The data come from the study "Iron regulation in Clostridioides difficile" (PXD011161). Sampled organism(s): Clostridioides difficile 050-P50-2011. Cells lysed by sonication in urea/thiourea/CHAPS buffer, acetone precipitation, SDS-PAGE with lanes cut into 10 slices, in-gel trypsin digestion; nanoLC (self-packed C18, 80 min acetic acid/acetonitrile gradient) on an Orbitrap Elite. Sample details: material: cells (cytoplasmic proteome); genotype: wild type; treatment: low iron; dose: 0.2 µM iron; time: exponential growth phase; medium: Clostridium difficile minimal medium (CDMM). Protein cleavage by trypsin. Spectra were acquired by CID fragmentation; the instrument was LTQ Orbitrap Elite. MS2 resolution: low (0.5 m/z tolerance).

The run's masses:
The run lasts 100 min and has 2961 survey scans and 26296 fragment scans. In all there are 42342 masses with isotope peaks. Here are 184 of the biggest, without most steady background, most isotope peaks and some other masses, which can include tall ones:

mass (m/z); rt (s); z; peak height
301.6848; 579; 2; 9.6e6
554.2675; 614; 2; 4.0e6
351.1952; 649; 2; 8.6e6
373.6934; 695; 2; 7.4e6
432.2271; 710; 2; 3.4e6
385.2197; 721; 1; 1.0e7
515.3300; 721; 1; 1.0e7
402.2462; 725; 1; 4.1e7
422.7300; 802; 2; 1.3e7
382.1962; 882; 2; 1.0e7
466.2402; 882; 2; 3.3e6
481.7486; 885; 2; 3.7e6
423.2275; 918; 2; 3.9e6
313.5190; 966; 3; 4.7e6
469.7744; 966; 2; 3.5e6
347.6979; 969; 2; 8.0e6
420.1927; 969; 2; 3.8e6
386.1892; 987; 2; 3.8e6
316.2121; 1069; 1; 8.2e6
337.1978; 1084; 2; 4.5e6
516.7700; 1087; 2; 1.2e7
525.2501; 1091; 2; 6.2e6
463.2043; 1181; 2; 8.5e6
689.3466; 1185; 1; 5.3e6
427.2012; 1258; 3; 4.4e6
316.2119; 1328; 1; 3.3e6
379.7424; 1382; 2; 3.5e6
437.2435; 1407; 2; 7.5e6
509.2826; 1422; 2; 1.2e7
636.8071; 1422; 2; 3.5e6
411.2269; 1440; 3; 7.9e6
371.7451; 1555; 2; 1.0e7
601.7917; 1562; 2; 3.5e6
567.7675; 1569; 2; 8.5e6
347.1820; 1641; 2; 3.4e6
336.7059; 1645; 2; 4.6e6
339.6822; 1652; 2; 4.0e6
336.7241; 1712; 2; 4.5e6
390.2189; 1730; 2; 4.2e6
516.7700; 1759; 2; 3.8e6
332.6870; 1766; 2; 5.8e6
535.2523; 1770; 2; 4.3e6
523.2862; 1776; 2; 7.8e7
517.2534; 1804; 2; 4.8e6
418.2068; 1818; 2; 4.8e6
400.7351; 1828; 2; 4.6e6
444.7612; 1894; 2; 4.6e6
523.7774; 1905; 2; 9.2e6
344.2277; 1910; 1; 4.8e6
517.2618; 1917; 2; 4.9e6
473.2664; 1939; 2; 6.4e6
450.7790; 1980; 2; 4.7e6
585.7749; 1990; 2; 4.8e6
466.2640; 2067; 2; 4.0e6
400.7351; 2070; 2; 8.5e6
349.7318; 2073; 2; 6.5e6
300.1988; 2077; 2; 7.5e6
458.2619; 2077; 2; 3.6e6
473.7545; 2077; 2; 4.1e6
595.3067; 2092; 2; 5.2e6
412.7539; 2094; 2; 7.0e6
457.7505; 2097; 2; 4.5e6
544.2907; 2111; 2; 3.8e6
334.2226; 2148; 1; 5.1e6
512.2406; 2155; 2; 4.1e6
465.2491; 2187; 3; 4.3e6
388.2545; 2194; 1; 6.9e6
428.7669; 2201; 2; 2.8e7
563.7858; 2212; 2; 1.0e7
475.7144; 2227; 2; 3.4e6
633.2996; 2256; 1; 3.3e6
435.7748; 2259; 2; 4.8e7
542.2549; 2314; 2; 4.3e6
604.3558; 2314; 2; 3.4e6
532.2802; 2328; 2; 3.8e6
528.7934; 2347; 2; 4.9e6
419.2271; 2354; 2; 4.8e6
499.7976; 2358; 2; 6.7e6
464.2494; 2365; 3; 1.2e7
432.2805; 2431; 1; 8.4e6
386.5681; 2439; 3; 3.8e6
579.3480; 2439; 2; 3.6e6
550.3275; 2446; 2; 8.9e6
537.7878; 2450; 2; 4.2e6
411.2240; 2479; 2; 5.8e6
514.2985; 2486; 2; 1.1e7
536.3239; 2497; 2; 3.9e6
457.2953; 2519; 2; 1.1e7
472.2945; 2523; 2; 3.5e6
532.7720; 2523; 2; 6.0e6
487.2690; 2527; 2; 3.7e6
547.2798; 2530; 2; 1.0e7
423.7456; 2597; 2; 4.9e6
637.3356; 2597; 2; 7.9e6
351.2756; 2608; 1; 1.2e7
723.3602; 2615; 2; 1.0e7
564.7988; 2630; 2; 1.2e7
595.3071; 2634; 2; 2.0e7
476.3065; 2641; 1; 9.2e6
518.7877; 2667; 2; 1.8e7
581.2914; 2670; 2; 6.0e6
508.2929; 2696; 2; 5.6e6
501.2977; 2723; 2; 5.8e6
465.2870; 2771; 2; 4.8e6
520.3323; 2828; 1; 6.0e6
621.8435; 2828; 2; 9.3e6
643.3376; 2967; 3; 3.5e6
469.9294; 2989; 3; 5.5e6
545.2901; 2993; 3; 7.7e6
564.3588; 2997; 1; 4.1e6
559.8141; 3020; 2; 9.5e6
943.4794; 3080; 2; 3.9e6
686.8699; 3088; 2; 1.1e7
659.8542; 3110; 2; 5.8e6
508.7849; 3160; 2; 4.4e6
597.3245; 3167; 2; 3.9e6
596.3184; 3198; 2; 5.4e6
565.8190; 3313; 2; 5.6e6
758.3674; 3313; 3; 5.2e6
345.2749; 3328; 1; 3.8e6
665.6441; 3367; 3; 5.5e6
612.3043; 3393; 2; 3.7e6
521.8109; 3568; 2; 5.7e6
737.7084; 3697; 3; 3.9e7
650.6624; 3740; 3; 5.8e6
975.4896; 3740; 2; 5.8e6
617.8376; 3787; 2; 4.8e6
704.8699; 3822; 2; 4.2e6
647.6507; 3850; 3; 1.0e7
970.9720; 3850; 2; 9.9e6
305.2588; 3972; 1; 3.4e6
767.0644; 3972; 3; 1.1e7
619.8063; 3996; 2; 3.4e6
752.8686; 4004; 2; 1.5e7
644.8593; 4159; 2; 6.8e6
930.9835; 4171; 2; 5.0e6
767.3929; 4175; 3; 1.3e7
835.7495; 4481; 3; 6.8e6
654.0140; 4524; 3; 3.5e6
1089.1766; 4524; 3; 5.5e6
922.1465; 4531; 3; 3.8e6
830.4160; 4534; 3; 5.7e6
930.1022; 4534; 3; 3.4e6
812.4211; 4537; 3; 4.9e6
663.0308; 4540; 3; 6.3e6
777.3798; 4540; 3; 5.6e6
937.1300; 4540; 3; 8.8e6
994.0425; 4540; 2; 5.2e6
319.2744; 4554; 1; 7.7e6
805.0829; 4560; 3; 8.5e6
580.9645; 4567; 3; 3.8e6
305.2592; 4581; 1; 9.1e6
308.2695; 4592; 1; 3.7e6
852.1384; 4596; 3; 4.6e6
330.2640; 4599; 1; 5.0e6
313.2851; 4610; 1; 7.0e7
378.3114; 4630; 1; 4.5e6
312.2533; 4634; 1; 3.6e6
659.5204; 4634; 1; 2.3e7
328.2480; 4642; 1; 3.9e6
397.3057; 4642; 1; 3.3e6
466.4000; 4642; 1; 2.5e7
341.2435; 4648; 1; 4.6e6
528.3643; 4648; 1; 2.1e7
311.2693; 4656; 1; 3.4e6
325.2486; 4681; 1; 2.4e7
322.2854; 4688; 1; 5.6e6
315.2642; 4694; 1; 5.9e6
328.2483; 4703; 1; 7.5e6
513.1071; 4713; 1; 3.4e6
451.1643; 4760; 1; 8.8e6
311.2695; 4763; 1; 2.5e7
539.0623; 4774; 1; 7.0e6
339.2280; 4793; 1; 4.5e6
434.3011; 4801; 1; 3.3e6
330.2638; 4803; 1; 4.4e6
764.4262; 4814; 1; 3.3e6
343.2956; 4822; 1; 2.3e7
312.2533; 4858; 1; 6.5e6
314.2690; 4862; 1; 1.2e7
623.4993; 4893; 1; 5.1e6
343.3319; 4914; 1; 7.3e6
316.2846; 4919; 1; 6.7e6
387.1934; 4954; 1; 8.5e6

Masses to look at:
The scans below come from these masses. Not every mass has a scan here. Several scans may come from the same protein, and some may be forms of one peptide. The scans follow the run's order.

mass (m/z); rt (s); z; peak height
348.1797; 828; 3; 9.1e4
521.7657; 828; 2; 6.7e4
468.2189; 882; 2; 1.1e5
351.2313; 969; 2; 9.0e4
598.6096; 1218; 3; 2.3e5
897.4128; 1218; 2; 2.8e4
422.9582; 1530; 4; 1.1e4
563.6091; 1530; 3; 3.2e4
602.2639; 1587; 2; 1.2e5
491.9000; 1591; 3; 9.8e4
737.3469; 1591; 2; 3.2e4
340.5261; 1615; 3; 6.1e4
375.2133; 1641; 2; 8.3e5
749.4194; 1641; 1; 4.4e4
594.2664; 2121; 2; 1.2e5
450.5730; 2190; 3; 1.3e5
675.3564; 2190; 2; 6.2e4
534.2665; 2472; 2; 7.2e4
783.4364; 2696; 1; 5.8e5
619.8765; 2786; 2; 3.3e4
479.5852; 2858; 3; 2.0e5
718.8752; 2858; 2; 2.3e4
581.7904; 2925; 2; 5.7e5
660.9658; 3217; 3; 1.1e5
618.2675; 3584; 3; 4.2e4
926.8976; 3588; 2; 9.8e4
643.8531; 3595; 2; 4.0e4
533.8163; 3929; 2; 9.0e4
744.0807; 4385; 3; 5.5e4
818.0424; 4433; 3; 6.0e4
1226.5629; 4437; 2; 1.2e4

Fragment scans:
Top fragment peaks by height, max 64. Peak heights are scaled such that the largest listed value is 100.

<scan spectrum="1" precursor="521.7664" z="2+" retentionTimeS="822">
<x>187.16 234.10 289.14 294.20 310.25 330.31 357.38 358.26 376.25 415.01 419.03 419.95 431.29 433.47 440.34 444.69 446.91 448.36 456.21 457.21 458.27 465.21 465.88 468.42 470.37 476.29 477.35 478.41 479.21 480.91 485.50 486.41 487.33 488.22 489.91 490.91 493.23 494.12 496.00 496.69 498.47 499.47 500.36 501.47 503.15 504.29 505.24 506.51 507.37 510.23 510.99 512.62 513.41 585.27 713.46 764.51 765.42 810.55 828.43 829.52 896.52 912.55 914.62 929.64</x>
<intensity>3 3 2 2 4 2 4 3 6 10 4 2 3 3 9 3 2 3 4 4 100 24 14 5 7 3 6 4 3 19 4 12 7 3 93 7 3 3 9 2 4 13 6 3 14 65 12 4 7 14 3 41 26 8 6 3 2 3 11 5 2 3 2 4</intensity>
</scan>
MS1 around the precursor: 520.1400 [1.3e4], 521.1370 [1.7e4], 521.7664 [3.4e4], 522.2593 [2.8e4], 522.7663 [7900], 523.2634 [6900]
Putative peptide: ITDKYQM[+15.9949]K
Posterior probability: 98%
Source protein: peptidylprolyl isomerase (prsA, A0A069ATU8)
Assigned peaks: 187.16 (a2); 294.20 (y2); 330.31 (b3); 415.01 (y6^2); 440.34 (b4-H2O); 458.27 (b4); 465.21 (y7^2); 512.62 (parent-H2O^2); 585.27 (y4); 713.46 (y5); 828.43 (y6); 829.52 (y6 isotope); 896.52 (b7)

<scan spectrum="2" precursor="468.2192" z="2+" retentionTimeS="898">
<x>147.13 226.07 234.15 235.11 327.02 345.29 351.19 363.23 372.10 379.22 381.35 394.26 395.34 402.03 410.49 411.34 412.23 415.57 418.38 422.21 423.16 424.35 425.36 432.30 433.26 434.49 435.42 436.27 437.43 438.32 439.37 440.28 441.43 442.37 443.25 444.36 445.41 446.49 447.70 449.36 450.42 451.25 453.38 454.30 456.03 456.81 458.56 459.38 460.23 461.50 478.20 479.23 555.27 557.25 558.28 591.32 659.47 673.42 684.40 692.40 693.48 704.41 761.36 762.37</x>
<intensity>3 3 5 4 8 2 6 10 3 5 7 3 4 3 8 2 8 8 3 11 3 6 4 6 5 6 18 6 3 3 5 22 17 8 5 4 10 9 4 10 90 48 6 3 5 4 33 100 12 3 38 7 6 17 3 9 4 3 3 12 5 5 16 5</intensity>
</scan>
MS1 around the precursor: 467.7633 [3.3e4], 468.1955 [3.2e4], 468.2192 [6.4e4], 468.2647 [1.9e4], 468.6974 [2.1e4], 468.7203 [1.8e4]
Putative peptide: ENTLDESK
Posterior probability: 99%
Source protein: peptidylprolyl isomerase (prsA, A0A069ATU8)
Assigned peaks: 147.13 (y1); 226.07 (b2-H2O); 234.15 (y2); 327.02 (b3-H2O); 363.23 (y3); 440.28 (b4-H2O); 459.38 (parent-H2O^2); 478.20 (y4); 479.23 (y4 isotope); 555.27 (b5-H2O); 591.32 (y5); 684.40 (b6-H2O); 692.40 (y6); 693.48 (y6 isotope); 761.36 (a7)

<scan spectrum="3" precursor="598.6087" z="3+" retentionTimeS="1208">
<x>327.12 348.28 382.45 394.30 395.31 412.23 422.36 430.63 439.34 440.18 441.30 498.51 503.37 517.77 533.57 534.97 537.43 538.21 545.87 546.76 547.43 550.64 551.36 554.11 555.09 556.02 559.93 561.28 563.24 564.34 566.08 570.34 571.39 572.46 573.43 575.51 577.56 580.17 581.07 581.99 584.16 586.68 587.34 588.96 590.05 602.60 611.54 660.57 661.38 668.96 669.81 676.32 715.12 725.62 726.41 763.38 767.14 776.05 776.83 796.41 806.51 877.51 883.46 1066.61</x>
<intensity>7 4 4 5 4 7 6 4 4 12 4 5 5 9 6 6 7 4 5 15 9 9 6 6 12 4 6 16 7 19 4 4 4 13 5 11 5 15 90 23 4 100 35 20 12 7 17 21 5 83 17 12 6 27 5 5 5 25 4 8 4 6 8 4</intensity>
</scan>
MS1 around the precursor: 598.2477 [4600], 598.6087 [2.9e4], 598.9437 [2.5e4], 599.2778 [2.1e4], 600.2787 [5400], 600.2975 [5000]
Putative peptide: ENTLDESKNSDNVNSK
Posterior probability: 99%
Source protein: peptidylprolyl isomerase (prsA, A0A069ATU8)
Assigned peaks: 327.12 (b3-H2O); 348.28 (y3); 439.34 (y8^2); 440.18 (b4-H2O); 503.37 (y9^2); 517.77 (y14^3); 546.76 (y10^2); 555.09 (b5-H2O); 556.02 (b5-H2O isotope); 559.93 (b10^2); 561.28 (y5); 611.54 (y11^2); 668.96 (y12^2); 676.32 (y6); 725.62 (y13^2); 763.38 (y7); 776.05 (y14^2); 877.51 (y8)

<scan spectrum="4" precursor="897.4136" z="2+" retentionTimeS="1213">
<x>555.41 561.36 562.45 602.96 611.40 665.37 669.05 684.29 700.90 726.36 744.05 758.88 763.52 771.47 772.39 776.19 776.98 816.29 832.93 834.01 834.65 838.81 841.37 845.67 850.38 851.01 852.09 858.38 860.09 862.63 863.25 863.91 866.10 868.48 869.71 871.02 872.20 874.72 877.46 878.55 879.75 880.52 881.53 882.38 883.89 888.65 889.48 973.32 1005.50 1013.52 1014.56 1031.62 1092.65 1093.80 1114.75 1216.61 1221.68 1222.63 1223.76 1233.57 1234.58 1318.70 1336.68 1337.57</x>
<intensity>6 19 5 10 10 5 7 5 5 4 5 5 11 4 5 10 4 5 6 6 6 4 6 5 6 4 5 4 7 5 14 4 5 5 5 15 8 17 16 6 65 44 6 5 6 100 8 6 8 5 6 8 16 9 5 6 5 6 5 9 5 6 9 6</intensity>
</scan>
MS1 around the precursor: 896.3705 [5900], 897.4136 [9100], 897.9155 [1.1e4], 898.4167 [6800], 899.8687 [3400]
Same neutral mass as scan 3, in a different charge state and at about the same time. The peaks in common include scan 3's y5, y7, y8, y11^2 and y14^2.
Putative peptide: ENTLDESKNSDNVNSK
Posterior probability: 99%
Source protein: peptidylprolyl isomerase (prsA, A0A069ATU8)
Assigned peaks: 561.36 (y5); 562.45 (y5 isotope); 611.40 (y11^2); 684.29 (b6-H2O); 763.52 (y7); 771.47 (b7-H2O); 772.39 (b7-NH3); 776.19 (y14^2); 832.93 (y15^2); 877.46 (y8); 878.55 (y8 isotope); 888.65 (parent-H2O^2); 1005.50 (y9); 1013.52 (b9-H2O); 1014.56 (b9-NH3); 1031.62 (b9); 1092.65 (y10); 1093.80 (y10 isotope); 1216.61 (b11-NH3); 1221.68 (y11); 1233.57 (b11); 1234.58 (b11 isotope); 1318.70 (y12-H2O); 1336.68 (y12); 1337.57 (y12 isotope)

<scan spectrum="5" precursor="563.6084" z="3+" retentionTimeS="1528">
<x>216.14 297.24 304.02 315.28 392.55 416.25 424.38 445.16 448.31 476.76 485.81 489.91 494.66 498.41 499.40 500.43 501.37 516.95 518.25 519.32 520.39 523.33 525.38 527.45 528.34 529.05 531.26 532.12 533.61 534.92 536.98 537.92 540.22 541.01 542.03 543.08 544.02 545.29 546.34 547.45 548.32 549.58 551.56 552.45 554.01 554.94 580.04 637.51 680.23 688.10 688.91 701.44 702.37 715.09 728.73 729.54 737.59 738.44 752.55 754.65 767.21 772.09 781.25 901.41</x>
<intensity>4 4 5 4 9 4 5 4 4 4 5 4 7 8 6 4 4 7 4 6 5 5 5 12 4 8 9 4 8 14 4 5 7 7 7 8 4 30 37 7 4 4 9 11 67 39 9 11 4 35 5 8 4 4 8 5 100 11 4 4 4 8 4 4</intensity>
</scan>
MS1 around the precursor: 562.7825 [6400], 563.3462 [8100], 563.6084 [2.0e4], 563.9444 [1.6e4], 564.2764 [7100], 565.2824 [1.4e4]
Putative peptide: SKVTDKEAENYYNK
Posterior probability: 99%
Source protein: peptidylprolyl isomerase (prsA, A0A069ATU8)
Assigned peaks: 216.14 (b2); 297.24 (b3-H2O); 315.28 (b3); 416.25 (b4); 531.26 (b5); 534.92 (y13^3); 551.56 (b10^2); 580.04 (y9^2); 637.51 (y10^2); 688.10 (y11^2); 701.44 (y5); 702.37 (y5 isotope); 728.73 (y12-H2O^2 or y12-NH3^2); 737.59 (y12^2); 772.09 (b13^2); 901.41 (y7)

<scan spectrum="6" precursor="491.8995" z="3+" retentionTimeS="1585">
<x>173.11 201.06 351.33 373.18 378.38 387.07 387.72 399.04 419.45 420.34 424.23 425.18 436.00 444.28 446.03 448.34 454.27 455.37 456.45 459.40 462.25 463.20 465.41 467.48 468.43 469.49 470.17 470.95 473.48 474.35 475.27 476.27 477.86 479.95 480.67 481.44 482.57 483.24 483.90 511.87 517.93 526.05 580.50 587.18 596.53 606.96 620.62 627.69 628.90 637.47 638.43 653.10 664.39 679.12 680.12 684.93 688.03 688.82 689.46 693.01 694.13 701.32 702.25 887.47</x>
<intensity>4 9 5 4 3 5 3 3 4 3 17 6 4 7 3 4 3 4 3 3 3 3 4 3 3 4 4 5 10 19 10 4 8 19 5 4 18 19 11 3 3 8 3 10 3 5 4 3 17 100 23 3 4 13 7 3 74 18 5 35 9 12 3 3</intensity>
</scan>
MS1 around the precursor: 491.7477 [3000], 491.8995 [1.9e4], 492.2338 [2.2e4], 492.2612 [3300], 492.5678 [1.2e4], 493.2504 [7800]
Relative to scan 5, the neutral mass is about 215.13 Da lighter. Recurring here: scan 5's y5, y10^2 and y11^2. Shifted by that mass, divided by the ion's charge: that scan's b4 to 201.06 (b2 here), b13^2 to 664.39 (b11^2 here).
Putative peptide: VTDKEAENYYNK
Posterior probability: 99%
Source protein: peptidylprolyl isomerase (prsA, A0A069ATU8)
Assigned peaks: 173.11 (a2); 201.06 (b2); 424.23 (y3); 425.18 (y3 isotope); 587.18 (y4); 637.47 (y10^2); 664.39 (b11^2); 688.03 (y11^2); 701.32 (y5); 702.25 (y5 isotope); 887.47 (b8)

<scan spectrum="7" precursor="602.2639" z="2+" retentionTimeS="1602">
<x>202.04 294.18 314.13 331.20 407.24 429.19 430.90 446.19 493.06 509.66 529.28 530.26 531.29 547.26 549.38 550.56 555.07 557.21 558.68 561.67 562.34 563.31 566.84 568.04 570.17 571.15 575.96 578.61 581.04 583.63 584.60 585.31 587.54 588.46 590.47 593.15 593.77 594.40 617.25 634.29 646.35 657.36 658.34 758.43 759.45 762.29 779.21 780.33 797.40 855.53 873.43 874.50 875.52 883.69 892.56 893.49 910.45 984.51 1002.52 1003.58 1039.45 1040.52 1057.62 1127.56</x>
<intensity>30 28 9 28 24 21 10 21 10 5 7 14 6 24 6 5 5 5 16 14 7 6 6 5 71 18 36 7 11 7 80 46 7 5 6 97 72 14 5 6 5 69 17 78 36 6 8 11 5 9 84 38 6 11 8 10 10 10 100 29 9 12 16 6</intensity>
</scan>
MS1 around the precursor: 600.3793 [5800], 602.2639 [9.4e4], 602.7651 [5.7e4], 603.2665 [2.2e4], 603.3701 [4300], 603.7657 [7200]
Putative peptide: SNEDTSYIM[+15.9949]K
Posterior probability: 99%
Source protein: Ion-translocating oxidoreductase complex subunit D (rnfD, A0AAX3GWA9)
Assigned peaks: 202.04 (b2); 294.18 (y2); 314.13 (b3-NH3); 331.20 (b3); 407.24 (y3); 429.19 (b4-NH3); 446.19 (b4); 529.28 (b5-H2O); 530.26 (b5-NH3); 531.29 (b5-NH3 isotope); 547.26 (b5); 570.17 (y4); 571.15 (y4 isotope); 593.15 (parent-H2O^2); 617.25 (b6-NH3); 634.29 (b6); 657.36 (y5); 658.34 (y5 isotope); 758.43 (y6); 759.45 (y6 isotope); 780.33 (b7-NH3); 797.40 (b7); 873.43 (y7); 874.50 (y7 isotope); 910.45 (b8); 984.51 (y8-H2O); 1002.52 (y8); 1003.58 (y8 isotope); 1039.45 (b9-H2O); 1040.52 (b9-NH3)

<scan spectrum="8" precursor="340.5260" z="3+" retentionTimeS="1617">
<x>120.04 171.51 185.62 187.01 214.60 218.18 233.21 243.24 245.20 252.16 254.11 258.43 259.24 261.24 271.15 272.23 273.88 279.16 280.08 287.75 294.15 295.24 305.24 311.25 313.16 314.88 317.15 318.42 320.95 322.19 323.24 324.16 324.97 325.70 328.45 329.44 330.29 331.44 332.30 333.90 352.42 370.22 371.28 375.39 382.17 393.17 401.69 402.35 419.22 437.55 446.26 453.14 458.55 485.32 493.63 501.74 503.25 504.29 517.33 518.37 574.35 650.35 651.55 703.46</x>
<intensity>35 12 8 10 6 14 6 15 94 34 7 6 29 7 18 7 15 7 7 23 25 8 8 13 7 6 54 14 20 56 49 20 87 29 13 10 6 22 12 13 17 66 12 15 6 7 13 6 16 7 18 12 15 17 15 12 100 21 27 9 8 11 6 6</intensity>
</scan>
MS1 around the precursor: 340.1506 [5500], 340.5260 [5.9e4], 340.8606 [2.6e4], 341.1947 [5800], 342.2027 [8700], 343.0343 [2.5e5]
Putative peptide: NRVFGEVAK
Posterior probability: 99%
Source protein: Ion-translocating oxidoreductase complex subunit D (rnfD, A0AAX3GWA9)
Assigned peaks: 120.04 (Imm-F); 185.62 (b3^2); 214.60 (y4-H2O^2); 218.18 (y2); 243.24 (a2 or y5-H2O^2); 252.16 (y5^2); 254.11 (b2-NH3); 259.24 (b4^2); 271.15 (b2); 287.75 (b5^2); 317.15 (y3); 325.70 (y6^2); 352.42 (b6^2); 370.22 (b3); 371.28 (b3 isotope); 375.39 (y7^2); 401.69 (b7^2); 446.26 (y4); 503.25 (y5); 504.29 (y5 isotope); 517.33 (b4); 518.37 (b4 isotope); 574.35 (b5); 650.35 (y6); 651.55 (y6 isotope); 703.46 (b6)

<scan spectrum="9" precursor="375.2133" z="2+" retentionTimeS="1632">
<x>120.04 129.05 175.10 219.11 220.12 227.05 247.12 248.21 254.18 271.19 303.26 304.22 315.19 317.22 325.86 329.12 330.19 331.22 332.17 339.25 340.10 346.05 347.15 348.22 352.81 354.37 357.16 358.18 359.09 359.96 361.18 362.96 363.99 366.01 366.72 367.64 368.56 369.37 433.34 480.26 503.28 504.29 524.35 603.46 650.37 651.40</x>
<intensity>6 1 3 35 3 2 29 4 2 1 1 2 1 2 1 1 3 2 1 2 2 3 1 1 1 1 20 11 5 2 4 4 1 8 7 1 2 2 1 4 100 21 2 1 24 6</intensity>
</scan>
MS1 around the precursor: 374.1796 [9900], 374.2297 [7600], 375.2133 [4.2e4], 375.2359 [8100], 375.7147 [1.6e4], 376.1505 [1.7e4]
Compared with scan 8, this peptide measures about 270.14 Da lighter. Shared peaks include scan 8's y5 and y6. Moved by the same mass: scan 8's b4 to 247.12 (b2 here).
Putative peptide: VFGEVAK
Posterior probability: 90%
Source protein: Ion-translocating oxidoreductase complex subunit D (rnfD, A0AAX3GWA9)
Assigned peaks: 120.04 (Imm-F); 219.11 (a2); 247.12 (b2); 503.28 (y5); 504.29 (y5 isotope); 650.37 (y6); 651.40 (y6 isotope)

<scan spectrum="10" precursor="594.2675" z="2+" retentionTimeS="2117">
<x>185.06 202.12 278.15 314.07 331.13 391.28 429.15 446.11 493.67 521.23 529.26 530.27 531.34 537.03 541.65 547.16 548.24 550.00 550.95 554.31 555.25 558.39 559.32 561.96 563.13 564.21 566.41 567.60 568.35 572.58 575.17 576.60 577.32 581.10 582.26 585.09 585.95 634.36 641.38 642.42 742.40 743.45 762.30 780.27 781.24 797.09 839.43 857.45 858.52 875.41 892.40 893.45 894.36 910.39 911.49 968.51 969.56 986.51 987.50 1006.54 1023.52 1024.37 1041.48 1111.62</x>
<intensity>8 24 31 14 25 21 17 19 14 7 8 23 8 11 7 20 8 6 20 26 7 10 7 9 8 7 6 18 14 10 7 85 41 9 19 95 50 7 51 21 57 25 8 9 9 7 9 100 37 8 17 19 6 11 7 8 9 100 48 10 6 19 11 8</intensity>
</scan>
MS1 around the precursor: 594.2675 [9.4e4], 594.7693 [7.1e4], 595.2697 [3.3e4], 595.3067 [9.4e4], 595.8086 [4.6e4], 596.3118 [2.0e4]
Against scan 7, this peptide measures about 15.99 Da lighter. Shared peaks include scan 7's b2, b3, b4, b5, b6 and b8. Moved by the same mass: that scan's y2 to 278.15, y3 to 391.28, y4 to 554.31, y5 to 641.38, y6 to 742.40.
Putative peptide: SNEDTSYIMK
Posterior probability: 99%
Source protein: Ion-translocating oxidoreductase complex subunit D (rnfD, A0AAX3GWA9)
Assigned peaks: 185.06 (b2-NH3); 202.12 (b2); 278.15 (y2); 314.07 (b3-NH3); 331.13 (b3); 391.28 (y3); 429.15 (b4-NH3); 446.11 (b4); 493.67 (y8^2); 529.26 (b5-H2O); 530.27 (b5-NH3); 531.34 (b5-NH3 isotope); 547.16 (b5); 548.24 (b5 isotope); 550.95 (y9^2); 554.31 (y4); 555.25 (y4 isotope); 585.09 (parent-H2O^2); 634.36 (b6); 641.38 (y5); 642.42 (y5 isotope); 742.40 (y6); 743.45 (y6 isotope); 780.27 (b7-NH3); 839.43 (y7-H2O); 857.45 (y7); 858.52 (y7 isotope); 892.40 (b8-H2O); 893.45 (b8-NH3); 894.36 (b8-NH3 isotope); 910.39 (b8); 911.49 (b8 isotope); 986.51 (y8); 987.50 (y8 isotope); 1023.52 (b9-H2O); 1024.37 (b9-NH3); 1041.48 (b9)

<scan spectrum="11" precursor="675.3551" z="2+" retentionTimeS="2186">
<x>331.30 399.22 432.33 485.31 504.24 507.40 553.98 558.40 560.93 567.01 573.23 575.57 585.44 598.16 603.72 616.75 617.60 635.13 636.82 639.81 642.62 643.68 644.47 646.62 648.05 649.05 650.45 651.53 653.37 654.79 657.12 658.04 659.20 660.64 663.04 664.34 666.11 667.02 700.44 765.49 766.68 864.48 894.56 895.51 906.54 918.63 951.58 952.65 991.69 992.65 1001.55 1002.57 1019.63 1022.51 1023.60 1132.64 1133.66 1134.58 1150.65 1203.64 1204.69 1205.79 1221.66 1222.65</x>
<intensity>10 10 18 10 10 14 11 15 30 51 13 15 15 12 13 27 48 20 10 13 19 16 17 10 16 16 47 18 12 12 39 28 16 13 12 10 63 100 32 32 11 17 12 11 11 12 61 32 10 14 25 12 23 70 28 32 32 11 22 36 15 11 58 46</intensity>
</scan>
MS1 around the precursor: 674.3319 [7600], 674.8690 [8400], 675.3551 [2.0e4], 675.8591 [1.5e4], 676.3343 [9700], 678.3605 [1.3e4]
Putative peptide: KAQAGEDFATLAK
Posterior probability: 99%
Source protein: peptidylprolyl isomerase (prsA, A0A069ATU8)
Assigned peaks: 331.30 (y3); 399.22 (b4); 432.33 (y4); 567.01 (b11^2 or y11-H2O^2); 585.44 (b6); 650.45 (y6); 651.53 (y6 isotope); 666.11 (parent-H2O^2); 700.44 (b7); 765.49 (y7); 766.68 (y7 isotope); 894.56 (y8); 918.63 (b9); 951.58 (y9); 952.65 (y9 isotope); 1001.55 (b10-H2O); 1019.63 (b10); 1022.51 (y10); 1023.60 (y10 isotope); 1132.64 (b11); 1150.65 (y11); 1203.64 (b12); 1221.66 (y12); 1222.65 (y12 isotope)

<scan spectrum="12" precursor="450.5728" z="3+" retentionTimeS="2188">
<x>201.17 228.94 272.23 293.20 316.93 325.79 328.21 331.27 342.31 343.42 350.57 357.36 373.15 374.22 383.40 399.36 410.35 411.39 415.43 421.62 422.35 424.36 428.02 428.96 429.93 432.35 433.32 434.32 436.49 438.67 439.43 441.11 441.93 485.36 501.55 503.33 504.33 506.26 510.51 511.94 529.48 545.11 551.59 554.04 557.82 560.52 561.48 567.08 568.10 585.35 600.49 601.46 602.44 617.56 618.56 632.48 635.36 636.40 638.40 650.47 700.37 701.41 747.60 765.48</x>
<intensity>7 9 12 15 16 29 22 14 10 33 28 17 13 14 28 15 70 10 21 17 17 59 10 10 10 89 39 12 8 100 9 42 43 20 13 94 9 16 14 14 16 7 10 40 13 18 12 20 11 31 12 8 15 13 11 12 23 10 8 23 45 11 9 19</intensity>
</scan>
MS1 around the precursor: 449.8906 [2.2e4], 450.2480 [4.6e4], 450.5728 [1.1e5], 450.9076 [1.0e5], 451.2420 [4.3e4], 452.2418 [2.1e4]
The same neutral mass as scan 11, in a different charge state and at about the same time. Recurring here: scan 11's b4, b6, b7, y3, y4, y6 and y7.
Putative peptide: KAQAGEDFATLAK
Posterior probability: 99%
Source protein: peptidylprolyl isomerase (prsA, A0A069ATU8)
Assigned peaks: 201.17 (y2-NH3); 293.20 (b6^2); 325.79 (y6^2); 328.21 (b3); 331.27 (y3); 383.40 (y7^2); 399.36 (b4); 424.36 (b8^2); 432.35 (y4); 485.36 (y5-H2O); 503.33 (y5); 504.33 (y5 isotope); 510.51 (b10^2); 511.94 (y10^2); 567.08 (b11^2 or y11-H2O^2); 585.35 (b6); 602.44 (b12^2 or y12-H2O^2); 650.47 (y6); 700.37 (b7); 701.41 (b7 isotope); 765.48 (y7)

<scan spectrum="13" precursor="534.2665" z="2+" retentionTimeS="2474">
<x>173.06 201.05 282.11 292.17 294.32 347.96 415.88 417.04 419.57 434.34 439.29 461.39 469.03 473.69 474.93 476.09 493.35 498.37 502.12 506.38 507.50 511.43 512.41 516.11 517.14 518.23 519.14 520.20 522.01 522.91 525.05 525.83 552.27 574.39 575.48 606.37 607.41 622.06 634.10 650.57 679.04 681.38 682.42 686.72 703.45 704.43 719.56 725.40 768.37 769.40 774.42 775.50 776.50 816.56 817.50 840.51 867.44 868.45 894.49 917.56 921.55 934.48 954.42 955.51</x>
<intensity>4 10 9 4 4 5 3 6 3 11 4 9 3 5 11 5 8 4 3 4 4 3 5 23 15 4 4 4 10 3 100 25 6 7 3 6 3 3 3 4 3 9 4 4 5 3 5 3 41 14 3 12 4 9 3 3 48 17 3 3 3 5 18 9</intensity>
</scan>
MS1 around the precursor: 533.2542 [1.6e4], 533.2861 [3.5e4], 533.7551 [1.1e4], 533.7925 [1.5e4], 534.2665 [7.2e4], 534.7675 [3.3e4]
Putative peptide: ISVSEEEFK
Posterior probability: 99%
Source protein: DUF2140 domain-containing protein (KRQ00_000205, A0A9P3WTL4)
Assigned peaks: 173.06 (a2); 201.05 (b2); 282.11 (b3-H2O); 294.32 (y2); 434.34 (y7^2); 525.05 (parent-H2O^2); 552.27 (y4); 681.38 (y5); 682.42 (y5 isotope); 768.37 (y6); 769.40 (y6 isotope); 774.42 (b7); 867.44 (y7); 868.45 (y7 isotope); 921.55 (b8); 954.42 (y8); 955.51 (y8 isotope)

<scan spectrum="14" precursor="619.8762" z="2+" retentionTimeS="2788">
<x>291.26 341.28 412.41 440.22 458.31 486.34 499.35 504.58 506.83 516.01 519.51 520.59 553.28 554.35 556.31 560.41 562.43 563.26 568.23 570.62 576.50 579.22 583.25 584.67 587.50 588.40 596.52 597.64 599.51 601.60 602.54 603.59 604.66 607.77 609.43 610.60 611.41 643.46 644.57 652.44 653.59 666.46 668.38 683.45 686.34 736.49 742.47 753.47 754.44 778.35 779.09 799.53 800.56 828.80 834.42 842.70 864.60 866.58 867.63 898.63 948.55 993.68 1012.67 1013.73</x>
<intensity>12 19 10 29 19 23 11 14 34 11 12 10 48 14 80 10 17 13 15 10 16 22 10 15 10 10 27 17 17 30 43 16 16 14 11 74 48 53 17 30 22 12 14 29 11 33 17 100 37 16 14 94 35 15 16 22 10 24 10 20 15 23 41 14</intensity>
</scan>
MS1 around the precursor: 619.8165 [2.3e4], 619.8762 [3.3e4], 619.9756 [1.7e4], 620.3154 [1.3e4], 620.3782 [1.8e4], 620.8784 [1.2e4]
Putative peptide: IINVGVSGPGVVK
Posterior probability: 99%
Source protein: UPF0210 protein SAMEA1402366_02592 (SAMEA1402366_02592, A0AB74R5I4)
Assigned peaks: 341.28 (b3); 412.41 (a4); 440.22 (b4); 499.35 (y5); 506.83 (y11^2); 556.31 (y6); 596.52 (b6); 610.60 (parent-H2O^2); 643.46 (y7); 644.57 (y7 isotope); 666.46 (b7-NH3); 683.45 (b7); 742.47 (y8); 799.53 (y9); 800.56 (y9 isotope); 898.63 (y10); 993.68 (b11); 1012.67 (y11); 1013.73 (y11 isotope)

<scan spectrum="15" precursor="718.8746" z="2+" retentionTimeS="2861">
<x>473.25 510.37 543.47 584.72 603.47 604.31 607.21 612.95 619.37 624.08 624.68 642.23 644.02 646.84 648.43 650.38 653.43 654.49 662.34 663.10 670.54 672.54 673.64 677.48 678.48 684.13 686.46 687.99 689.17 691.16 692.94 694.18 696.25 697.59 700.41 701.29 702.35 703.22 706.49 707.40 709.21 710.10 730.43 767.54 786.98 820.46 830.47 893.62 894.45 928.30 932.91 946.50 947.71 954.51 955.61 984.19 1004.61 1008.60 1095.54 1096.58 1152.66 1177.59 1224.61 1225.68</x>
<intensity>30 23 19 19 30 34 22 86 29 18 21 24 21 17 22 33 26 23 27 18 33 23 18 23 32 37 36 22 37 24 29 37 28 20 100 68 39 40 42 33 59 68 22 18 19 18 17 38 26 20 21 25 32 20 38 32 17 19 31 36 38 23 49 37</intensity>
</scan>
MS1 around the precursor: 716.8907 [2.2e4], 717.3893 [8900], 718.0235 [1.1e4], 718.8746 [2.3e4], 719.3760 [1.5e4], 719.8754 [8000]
Putative peptide: LVESDYGYHIIK
Posterior probability: 99%
Source protein: peptidylprolyl isomerase (prsA, A0A069ATU8)
Assigned peaks: 510.37 (y4); 612.95 (y10^2); 662.34 (y11^2); 710.10 (parent-H2O^2); 730.43 (y6); 893.62 (y7); 894.45 (y7 isotope); 1008.60 (y8); 1095.54 (y9); 1177.59 (b10); 1224.61 (y10); 1225.68 (y10 isotope)

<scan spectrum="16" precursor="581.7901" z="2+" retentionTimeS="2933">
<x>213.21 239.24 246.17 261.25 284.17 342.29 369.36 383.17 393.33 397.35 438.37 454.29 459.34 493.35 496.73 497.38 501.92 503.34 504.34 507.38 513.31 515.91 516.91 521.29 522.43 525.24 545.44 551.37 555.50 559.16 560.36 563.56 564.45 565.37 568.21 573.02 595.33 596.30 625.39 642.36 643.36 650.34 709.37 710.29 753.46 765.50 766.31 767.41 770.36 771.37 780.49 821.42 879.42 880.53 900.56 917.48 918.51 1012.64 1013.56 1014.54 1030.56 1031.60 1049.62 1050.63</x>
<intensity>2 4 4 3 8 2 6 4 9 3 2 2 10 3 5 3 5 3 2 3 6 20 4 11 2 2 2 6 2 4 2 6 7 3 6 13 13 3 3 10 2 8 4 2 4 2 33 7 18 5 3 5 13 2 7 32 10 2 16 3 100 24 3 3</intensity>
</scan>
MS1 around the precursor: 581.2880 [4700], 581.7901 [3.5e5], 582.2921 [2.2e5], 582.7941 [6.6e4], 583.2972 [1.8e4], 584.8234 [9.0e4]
Putative peptide: no reliable match

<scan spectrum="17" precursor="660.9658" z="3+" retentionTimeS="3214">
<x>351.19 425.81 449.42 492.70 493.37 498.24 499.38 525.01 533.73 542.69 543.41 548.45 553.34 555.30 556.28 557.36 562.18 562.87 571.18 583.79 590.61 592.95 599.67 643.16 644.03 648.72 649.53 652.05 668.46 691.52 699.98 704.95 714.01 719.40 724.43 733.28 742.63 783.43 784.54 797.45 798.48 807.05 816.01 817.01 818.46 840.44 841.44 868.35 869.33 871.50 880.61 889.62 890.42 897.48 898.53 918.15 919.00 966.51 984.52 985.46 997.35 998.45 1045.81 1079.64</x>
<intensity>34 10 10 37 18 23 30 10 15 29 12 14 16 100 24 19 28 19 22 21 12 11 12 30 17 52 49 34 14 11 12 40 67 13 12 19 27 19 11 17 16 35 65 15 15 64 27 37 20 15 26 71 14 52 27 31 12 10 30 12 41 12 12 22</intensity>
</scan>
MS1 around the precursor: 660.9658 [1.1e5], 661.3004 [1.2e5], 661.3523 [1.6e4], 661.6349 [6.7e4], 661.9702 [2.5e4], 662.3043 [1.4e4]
Putative peptide: KYSEDSSAESGGDLGFFGK
Posterior probability: 99%
Source protein: peptidylprolyl isomerase (prsA, A0A069ATU8)
Assigned peaks: 351.19 (y3); 449.42 (y9^2); 492.70 (y10^2); 498.24 (y4); 499.38 (b9^2); 533.73 (b10-H2O^2); 542.69 (b10^2); 555.30 (y5); 556.28 (y5 isotope); 571.18 (b11^2); 592.95 (y12^2); 599.67 (b12^2); 668.46 (y6); 704.95 (b14-H2O^2); 714.01 (b14^2); 742.63 (b15^2); 783.43 (y7); 784.54 (y7 isotope); 797.45 (b7); 816.01 (b16^2); 840.44 (y8); 841.44 (y8 isotope); 868.35 (b8); 869.33 (b8 isotope); 889.62 (b17^2); 897.48 (y9); 898.53 (y9 isotope); 918.15 (b18^2); 984.52 (y10); 985.46 (y10 isotope); 997.35 (b9); 998.45 (b9 isotope)

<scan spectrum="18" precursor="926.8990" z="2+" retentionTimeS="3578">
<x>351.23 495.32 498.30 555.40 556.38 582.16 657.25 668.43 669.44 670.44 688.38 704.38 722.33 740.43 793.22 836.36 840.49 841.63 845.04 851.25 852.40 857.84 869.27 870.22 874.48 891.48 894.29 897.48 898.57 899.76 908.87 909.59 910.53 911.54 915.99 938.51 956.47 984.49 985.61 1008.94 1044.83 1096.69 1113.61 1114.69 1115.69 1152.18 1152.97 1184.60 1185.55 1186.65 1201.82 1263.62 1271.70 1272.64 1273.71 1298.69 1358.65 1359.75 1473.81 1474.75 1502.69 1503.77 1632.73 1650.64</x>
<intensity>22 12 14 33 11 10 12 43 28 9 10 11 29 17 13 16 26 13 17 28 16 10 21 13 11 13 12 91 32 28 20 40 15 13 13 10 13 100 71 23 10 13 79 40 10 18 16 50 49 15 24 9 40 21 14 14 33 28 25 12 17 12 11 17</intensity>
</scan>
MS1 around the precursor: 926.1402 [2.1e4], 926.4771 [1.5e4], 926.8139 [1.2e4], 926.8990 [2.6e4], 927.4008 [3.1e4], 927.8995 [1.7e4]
Relative to scan 17, this peptide measures about 128.09 Da lighter. Shared peaks include scan 17's y3, y4, y5, y6, y8, y9 and y10. Moved by the same mass: that scan's b8 to 740.43 (b7 here), b9 to 869.27 (b8 here).
Putative peptide: YSEDSSAESGGDLGFFGK
Posterior probability: 99%
Source protein: peptidylprolyl isomerase (prsA, A0A069ATU8)
Assigned peaks: 351.23 (y3); 495.32 (b4); 498.30 (y4); 555.40 (y5); 556.38 (y5 isotope); 582.16 (b5); 668.43 (y6); 722.33 (b7-H2O); 740.43 (b7); 840.49 (y8); 841.63 (y8 isotope); 869.27 (b8); 870.22 (b8 isotope); 897.48 (y9); 898.57 (y9 isotope); 956.47 (b9); 984.49 (y10); 985.61 (y10 isotope); 1113.61 (y11); 1114.69 (y11 isotope); 1184.60 (y12); 1271.70 (y13); 1272.64 (y13 isotope); 1298.69 (b13); 1358.65 (y14); 1359.75 (y14 isotope); 1473.81 (y15); 1474.75 (y15 isotope); 1502.69 (b15); 1503.77 (b15 isotope)

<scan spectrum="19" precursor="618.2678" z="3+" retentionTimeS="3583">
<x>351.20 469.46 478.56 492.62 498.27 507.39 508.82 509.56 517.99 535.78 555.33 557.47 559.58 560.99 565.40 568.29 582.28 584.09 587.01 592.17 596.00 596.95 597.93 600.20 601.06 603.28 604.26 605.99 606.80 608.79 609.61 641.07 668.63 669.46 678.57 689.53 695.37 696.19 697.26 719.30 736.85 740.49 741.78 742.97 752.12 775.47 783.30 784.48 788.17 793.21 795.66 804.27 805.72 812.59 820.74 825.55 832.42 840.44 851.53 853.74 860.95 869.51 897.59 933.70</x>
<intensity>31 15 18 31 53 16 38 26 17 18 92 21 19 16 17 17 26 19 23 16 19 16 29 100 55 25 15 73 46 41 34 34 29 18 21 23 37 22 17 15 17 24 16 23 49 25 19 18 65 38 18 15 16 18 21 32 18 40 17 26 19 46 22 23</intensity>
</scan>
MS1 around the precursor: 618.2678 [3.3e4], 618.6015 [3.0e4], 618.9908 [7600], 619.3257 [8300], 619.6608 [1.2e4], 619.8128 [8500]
The same neutral mass as scan 18, at another charge and at about the same time. The peaks in common include scan 18's b5, y3, y4, y5 and y8.
Putative peptide: YSEDSSAESGGDLGFFGK
Posterior probability: 99%
Source protein: peptidylprolyl isomerase (prsA, A0A069ATU8)
Assigned peaks: 351.20 (y3); 492.62 (y10^2); 498.27 (y4); 507.39 (b10^2); 535.78 (b11^2); 555.33 (y5); 557.47 (y11^2); 582.28 (b5); 678.57 (b14^2); 752.12 (b15^2); 783.30 (y7); 825.55 (b16^2); 840.44 (y8)

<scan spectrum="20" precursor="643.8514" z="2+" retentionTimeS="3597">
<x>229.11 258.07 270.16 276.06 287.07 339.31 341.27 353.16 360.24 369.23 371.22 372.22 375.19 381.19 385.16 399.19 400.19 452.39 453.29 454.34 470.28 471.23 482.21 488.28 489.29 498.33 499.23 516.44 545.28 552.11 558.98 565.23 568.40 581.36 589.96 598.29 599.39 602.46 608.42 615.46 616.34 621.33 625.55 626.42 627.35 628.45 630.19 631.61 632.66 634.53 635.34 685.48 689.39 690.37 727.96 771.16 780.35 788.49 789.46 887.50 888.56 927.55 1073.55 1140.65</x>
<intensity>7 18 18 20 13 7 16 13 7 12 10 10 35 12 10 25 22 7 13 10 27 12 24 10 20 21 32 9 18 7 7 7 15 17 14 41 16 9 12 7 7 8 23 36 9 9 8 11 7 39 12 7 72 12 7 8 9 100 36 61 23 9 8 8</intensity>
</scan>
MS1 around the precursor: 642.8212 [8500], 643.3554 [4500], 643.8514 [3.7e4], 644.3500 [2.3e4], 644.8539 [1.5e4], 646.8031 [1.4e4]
Putative peptide: DGNLVVSLENVK
Posterior probability: 99%
Source protein: DUF2140 domain-containing protein (KRQ00_000205, A0A9P3WTL4)
Assigned peaks: 229.11 (y2-NH3); 270.16 (b3-NH3); 287.07 (b3); 360.24 (y3); 372.22 (a4); 400.19 (b4); 482.21 (b5-NH3); 489.29 (y4); 499.23 (b5); 581.36 (b6-NH3); 598.29 (b6); 599.39 (b6 isotope); 602.46 (y5); 634.53 (parent-H2O^2); 685.48 (b7); 689.39 (y6); 690.37 (y6 isotope); 780.35 (b8-H2O); 788.49 (y7); 789.46 (y7 isotope); 887.50 (y8); 888.56 (y8 isotope); 927.55 (b9); 1140.65 (b11)

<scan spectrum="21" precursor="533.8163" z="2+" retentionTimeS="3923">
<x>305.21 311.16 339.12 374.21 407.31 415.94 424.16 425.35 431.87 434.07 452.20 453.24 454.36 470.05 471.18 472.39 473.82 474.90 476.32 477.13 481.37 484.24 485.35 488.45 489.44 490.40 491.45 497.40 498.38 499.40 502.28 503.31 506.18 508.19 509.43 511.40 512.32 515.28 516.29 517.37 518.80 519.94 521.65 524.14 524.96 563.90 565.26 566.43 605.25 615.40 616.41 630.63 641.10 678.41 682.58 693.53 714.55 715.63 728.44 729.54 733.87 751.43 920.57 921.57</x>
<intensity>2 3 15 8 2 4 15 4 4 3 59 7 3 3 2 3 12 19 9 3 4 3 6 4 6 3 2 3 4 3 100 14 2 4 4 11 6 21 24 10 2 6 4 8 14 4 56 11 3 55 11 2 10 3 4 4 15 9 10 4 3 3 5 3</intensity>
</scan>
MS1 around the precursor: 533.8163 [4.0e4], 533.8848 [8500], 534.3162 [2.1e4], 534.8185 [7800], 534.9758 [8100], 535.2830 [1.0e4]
Putative peptide: [-17.0265]-QNLLIQNLK
Posterior probability: 99%
Source protein: peptidylprolyl isomerase (prsA, A0A069ATU8)
Assigned peaks: 311.16 (a3); 339.12 (b3); 374.21 (y3); 452.20 (b4); 453.24 (b4 isotope); 484.24 (y4-H2O); 502.28 (y4); 503.31 (y4 isotope); 524.96 (parent-H2O^2); 565.26 (b5); 566.43 (b5 isotope); 615.40 (y5); 616.41 (y5 isotope); 728.44 (y6); 729.54 (y6 isotope); 920.57 (b8); 921.57 (b8 isotope)

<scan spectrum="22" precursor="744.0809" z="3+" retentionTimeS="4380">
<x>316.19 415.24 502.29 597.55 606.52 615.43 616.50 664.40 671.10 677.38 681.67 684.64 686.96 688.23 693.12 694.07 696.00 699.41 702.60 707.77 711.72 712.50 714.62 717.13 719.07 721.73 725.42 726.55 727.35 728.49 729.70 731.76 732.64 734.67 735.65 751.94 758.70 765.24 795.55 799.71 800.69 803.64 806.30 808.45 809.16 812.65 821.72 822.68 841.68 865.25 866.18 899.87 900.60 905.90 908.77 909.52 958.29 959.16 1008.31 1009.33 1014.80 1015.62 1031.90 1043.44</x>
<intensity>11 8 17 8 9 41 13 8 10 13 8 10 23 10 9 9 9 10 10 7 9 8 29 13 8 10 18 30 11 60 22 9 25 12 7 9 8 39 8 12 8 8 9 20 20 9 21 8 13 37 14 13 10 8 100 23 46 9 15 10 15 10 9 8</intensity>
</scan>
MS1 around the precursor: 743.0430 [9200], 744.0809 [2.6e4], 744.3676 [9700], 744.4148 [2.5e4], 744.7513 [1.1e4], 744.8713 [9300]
Putative peptide: SDLVSSLTSEKQNLLIQNLK
Posterior probability: 99%
Source protein: peptidylprolyl isomerase (prsA, A0A069ATU8)
Assigned peaks: 316.19 (b3); 415.24 (b4); 502.29 (y4 or b5); 606.52 (y10^2); 615.43 (y5); 616.50 (y5 isotope); 671.10 (y11^2); 714.62 (y12^2); 728.49 (y6); 751.94 (b14^2); 765.24 (y13^2); 808.45 (b15^2); 821.72 (y14^2); 841.68 (y7); 865.25 (y15^2 or b16^2); 908.77 (y16^2); 958.29 (y17^2); 1014.80 (y18^2)

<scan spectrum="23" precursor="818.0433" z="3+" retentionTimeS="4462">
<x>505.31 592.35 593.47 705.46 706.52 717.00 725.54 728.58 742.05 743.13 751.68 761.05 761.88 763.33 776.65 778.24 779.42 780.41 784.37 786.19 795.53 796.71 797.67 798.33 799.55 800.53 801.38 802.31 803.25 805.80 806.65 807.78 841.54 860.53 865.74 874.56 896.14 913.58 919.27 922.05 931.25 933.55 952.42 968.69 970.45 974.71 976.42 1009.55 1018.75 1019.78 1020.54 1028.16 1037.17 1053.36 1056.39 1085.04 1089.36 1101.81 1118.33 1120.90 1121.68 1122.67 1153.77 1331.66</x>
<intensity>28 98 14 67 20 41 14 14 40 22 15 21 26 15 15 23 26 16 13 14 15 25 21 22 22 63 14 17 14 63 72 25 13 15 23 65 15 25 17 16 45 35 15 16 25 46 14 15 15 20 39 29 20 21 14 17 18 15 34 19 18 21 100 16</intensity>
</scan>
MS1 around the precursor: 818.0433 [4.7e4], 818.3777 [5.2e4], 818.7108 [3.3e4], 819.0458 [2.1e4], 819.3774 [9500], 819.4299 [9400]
Putative peptide: SYESNM[+15.9949]IETM[+15.9949]ITSDILSSEAAK
Posterior probability: 99%
Source protein: peptidylprolyl isomerase (prsA, A0A069ATU8)
Assigned peaks: 505.31 (y5); 592.35 (y6); 593.47 (y6 isotope); 705.46 (y7); 706.52 (y7 isotope); 717.00 (b12^2); 742.05 (y14^2); 800.53 (y8-H2O); 801.38 (y8-H2O isotope); 806.65 (y15^2); 874.56 (b15^2); 922.05 (b16-H2O^2); 931.25 (b16^2); 933.55 (y9); 952.42 (b8-H2O); 970.45 (b8); 974.71 (b17^2); 1020.54 (y10); 1037.17 (y19^2); 1101.81 (y20^2); 1118.33 (b20^2); 1153.77 (b21^2); 1331.66 (b11)

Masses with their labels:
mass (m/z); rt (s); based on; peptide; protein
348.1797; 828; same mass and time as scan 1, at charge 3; ITDKYQM[+15.9949]K; prsA
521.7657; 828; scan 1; ITDKYQM[+15.9949]K; prsA
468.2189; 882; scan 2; ENTLDESK; prsA
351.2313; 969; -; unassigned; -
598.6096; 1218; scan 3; ENTLDESKNSDNVNSK; prsA
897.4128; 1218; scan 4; ENTLDESKNSDNVNSK; prsA
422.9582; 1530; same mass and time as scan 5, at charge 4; SKVTDKEAENYYNK; prsA
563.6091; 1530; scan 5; SKVTDKEAENYYNK; prsA
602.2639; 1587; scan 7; SNEDTSYIM[+15.9949]K; rnfD
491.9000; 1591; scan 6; VTDKEAENYYNK; prsA
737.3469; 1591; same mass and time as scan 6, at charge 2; VTDKEAENYYNK; prsA
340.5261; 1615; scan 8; NRVFGEVAK; rnfD
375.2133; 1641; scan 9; VFGEVAK; rnfD
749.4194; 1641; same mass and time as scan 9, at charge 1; VFGEVAK; rnfD
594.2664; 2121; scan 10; SNEDTSYIMK; rnfD
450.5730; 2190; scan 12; KAQAGEDFATLAK; prsA
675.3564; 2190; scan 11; KAQAGEDFATLAK; prsA
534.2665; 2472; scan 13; ISVSEEEFK; DUF2140 domain-containing protein (A0A9P3WTL4)
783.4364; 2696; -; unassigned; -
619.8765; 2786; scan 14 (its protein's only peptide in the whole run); IINVGVSGPGVVK; UPF0210 protein SAMEA1402366_02592 (A0AB74R5I4) (rests on one peptide)
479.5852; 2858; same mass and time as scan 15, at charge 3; LVESDYGYHIIK; prsA
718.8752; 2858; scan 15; LVESDYGYHIIK; prsA
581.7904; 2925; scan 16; unassigned; -
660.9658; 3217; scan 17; KYSEDSSAESGGDLGFFGK; prsA
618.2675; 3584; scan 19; YSEDSSAESGGDLGFFGK; prsA
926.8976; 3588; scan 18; YSEDSSAESGGDLGFFGK; prsA
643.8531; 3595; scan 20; DGNLVVSLENVK; DUF2140 domain-containing protein (A0A9P3WTL4)
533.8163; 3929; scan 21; [-17.0265]-QNLLIQNLK; prsA
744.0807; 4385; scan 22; SDLVSSLTSEKQNLLIQNLK; prsA
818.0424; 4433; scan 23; SYESNM[+15.9949]IETM[+15.9949]ITSDILSSEAAK; prsA
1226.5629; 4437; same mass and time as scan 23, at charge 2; SYESNM[+15.9949]IETM[+15.9949]ITSDILSSEAAK; prsA

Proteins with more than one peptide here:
- Scans 1, 2, 3, 4, 5, 6, 11, 12, 15, 17, 18, 19, 21, 22 and 23: 12 peptides of peptidylprolyl isomerase (prsA, A0A069ATU8). These scans cover residues 9-24, 127-148, 209-222, 265-296, 319-330, 344-363 and 370-377 of its 380 residues.
- Scans 7, 8, 9 and 10: 3 peptides of Ion-translocating oxidoreductase complex subunit D (rnfD, A0AAX3GWA9). These scans cover residues 15-24 and 317-325 of its 325 residues.
- Scans 13 and 20: 2 peptides of DUF2140 domain-containing protein (KRQ00_000205, A0A9P3WTL4). These scans cover residues 69-77 and 130-141 of its 237 residues.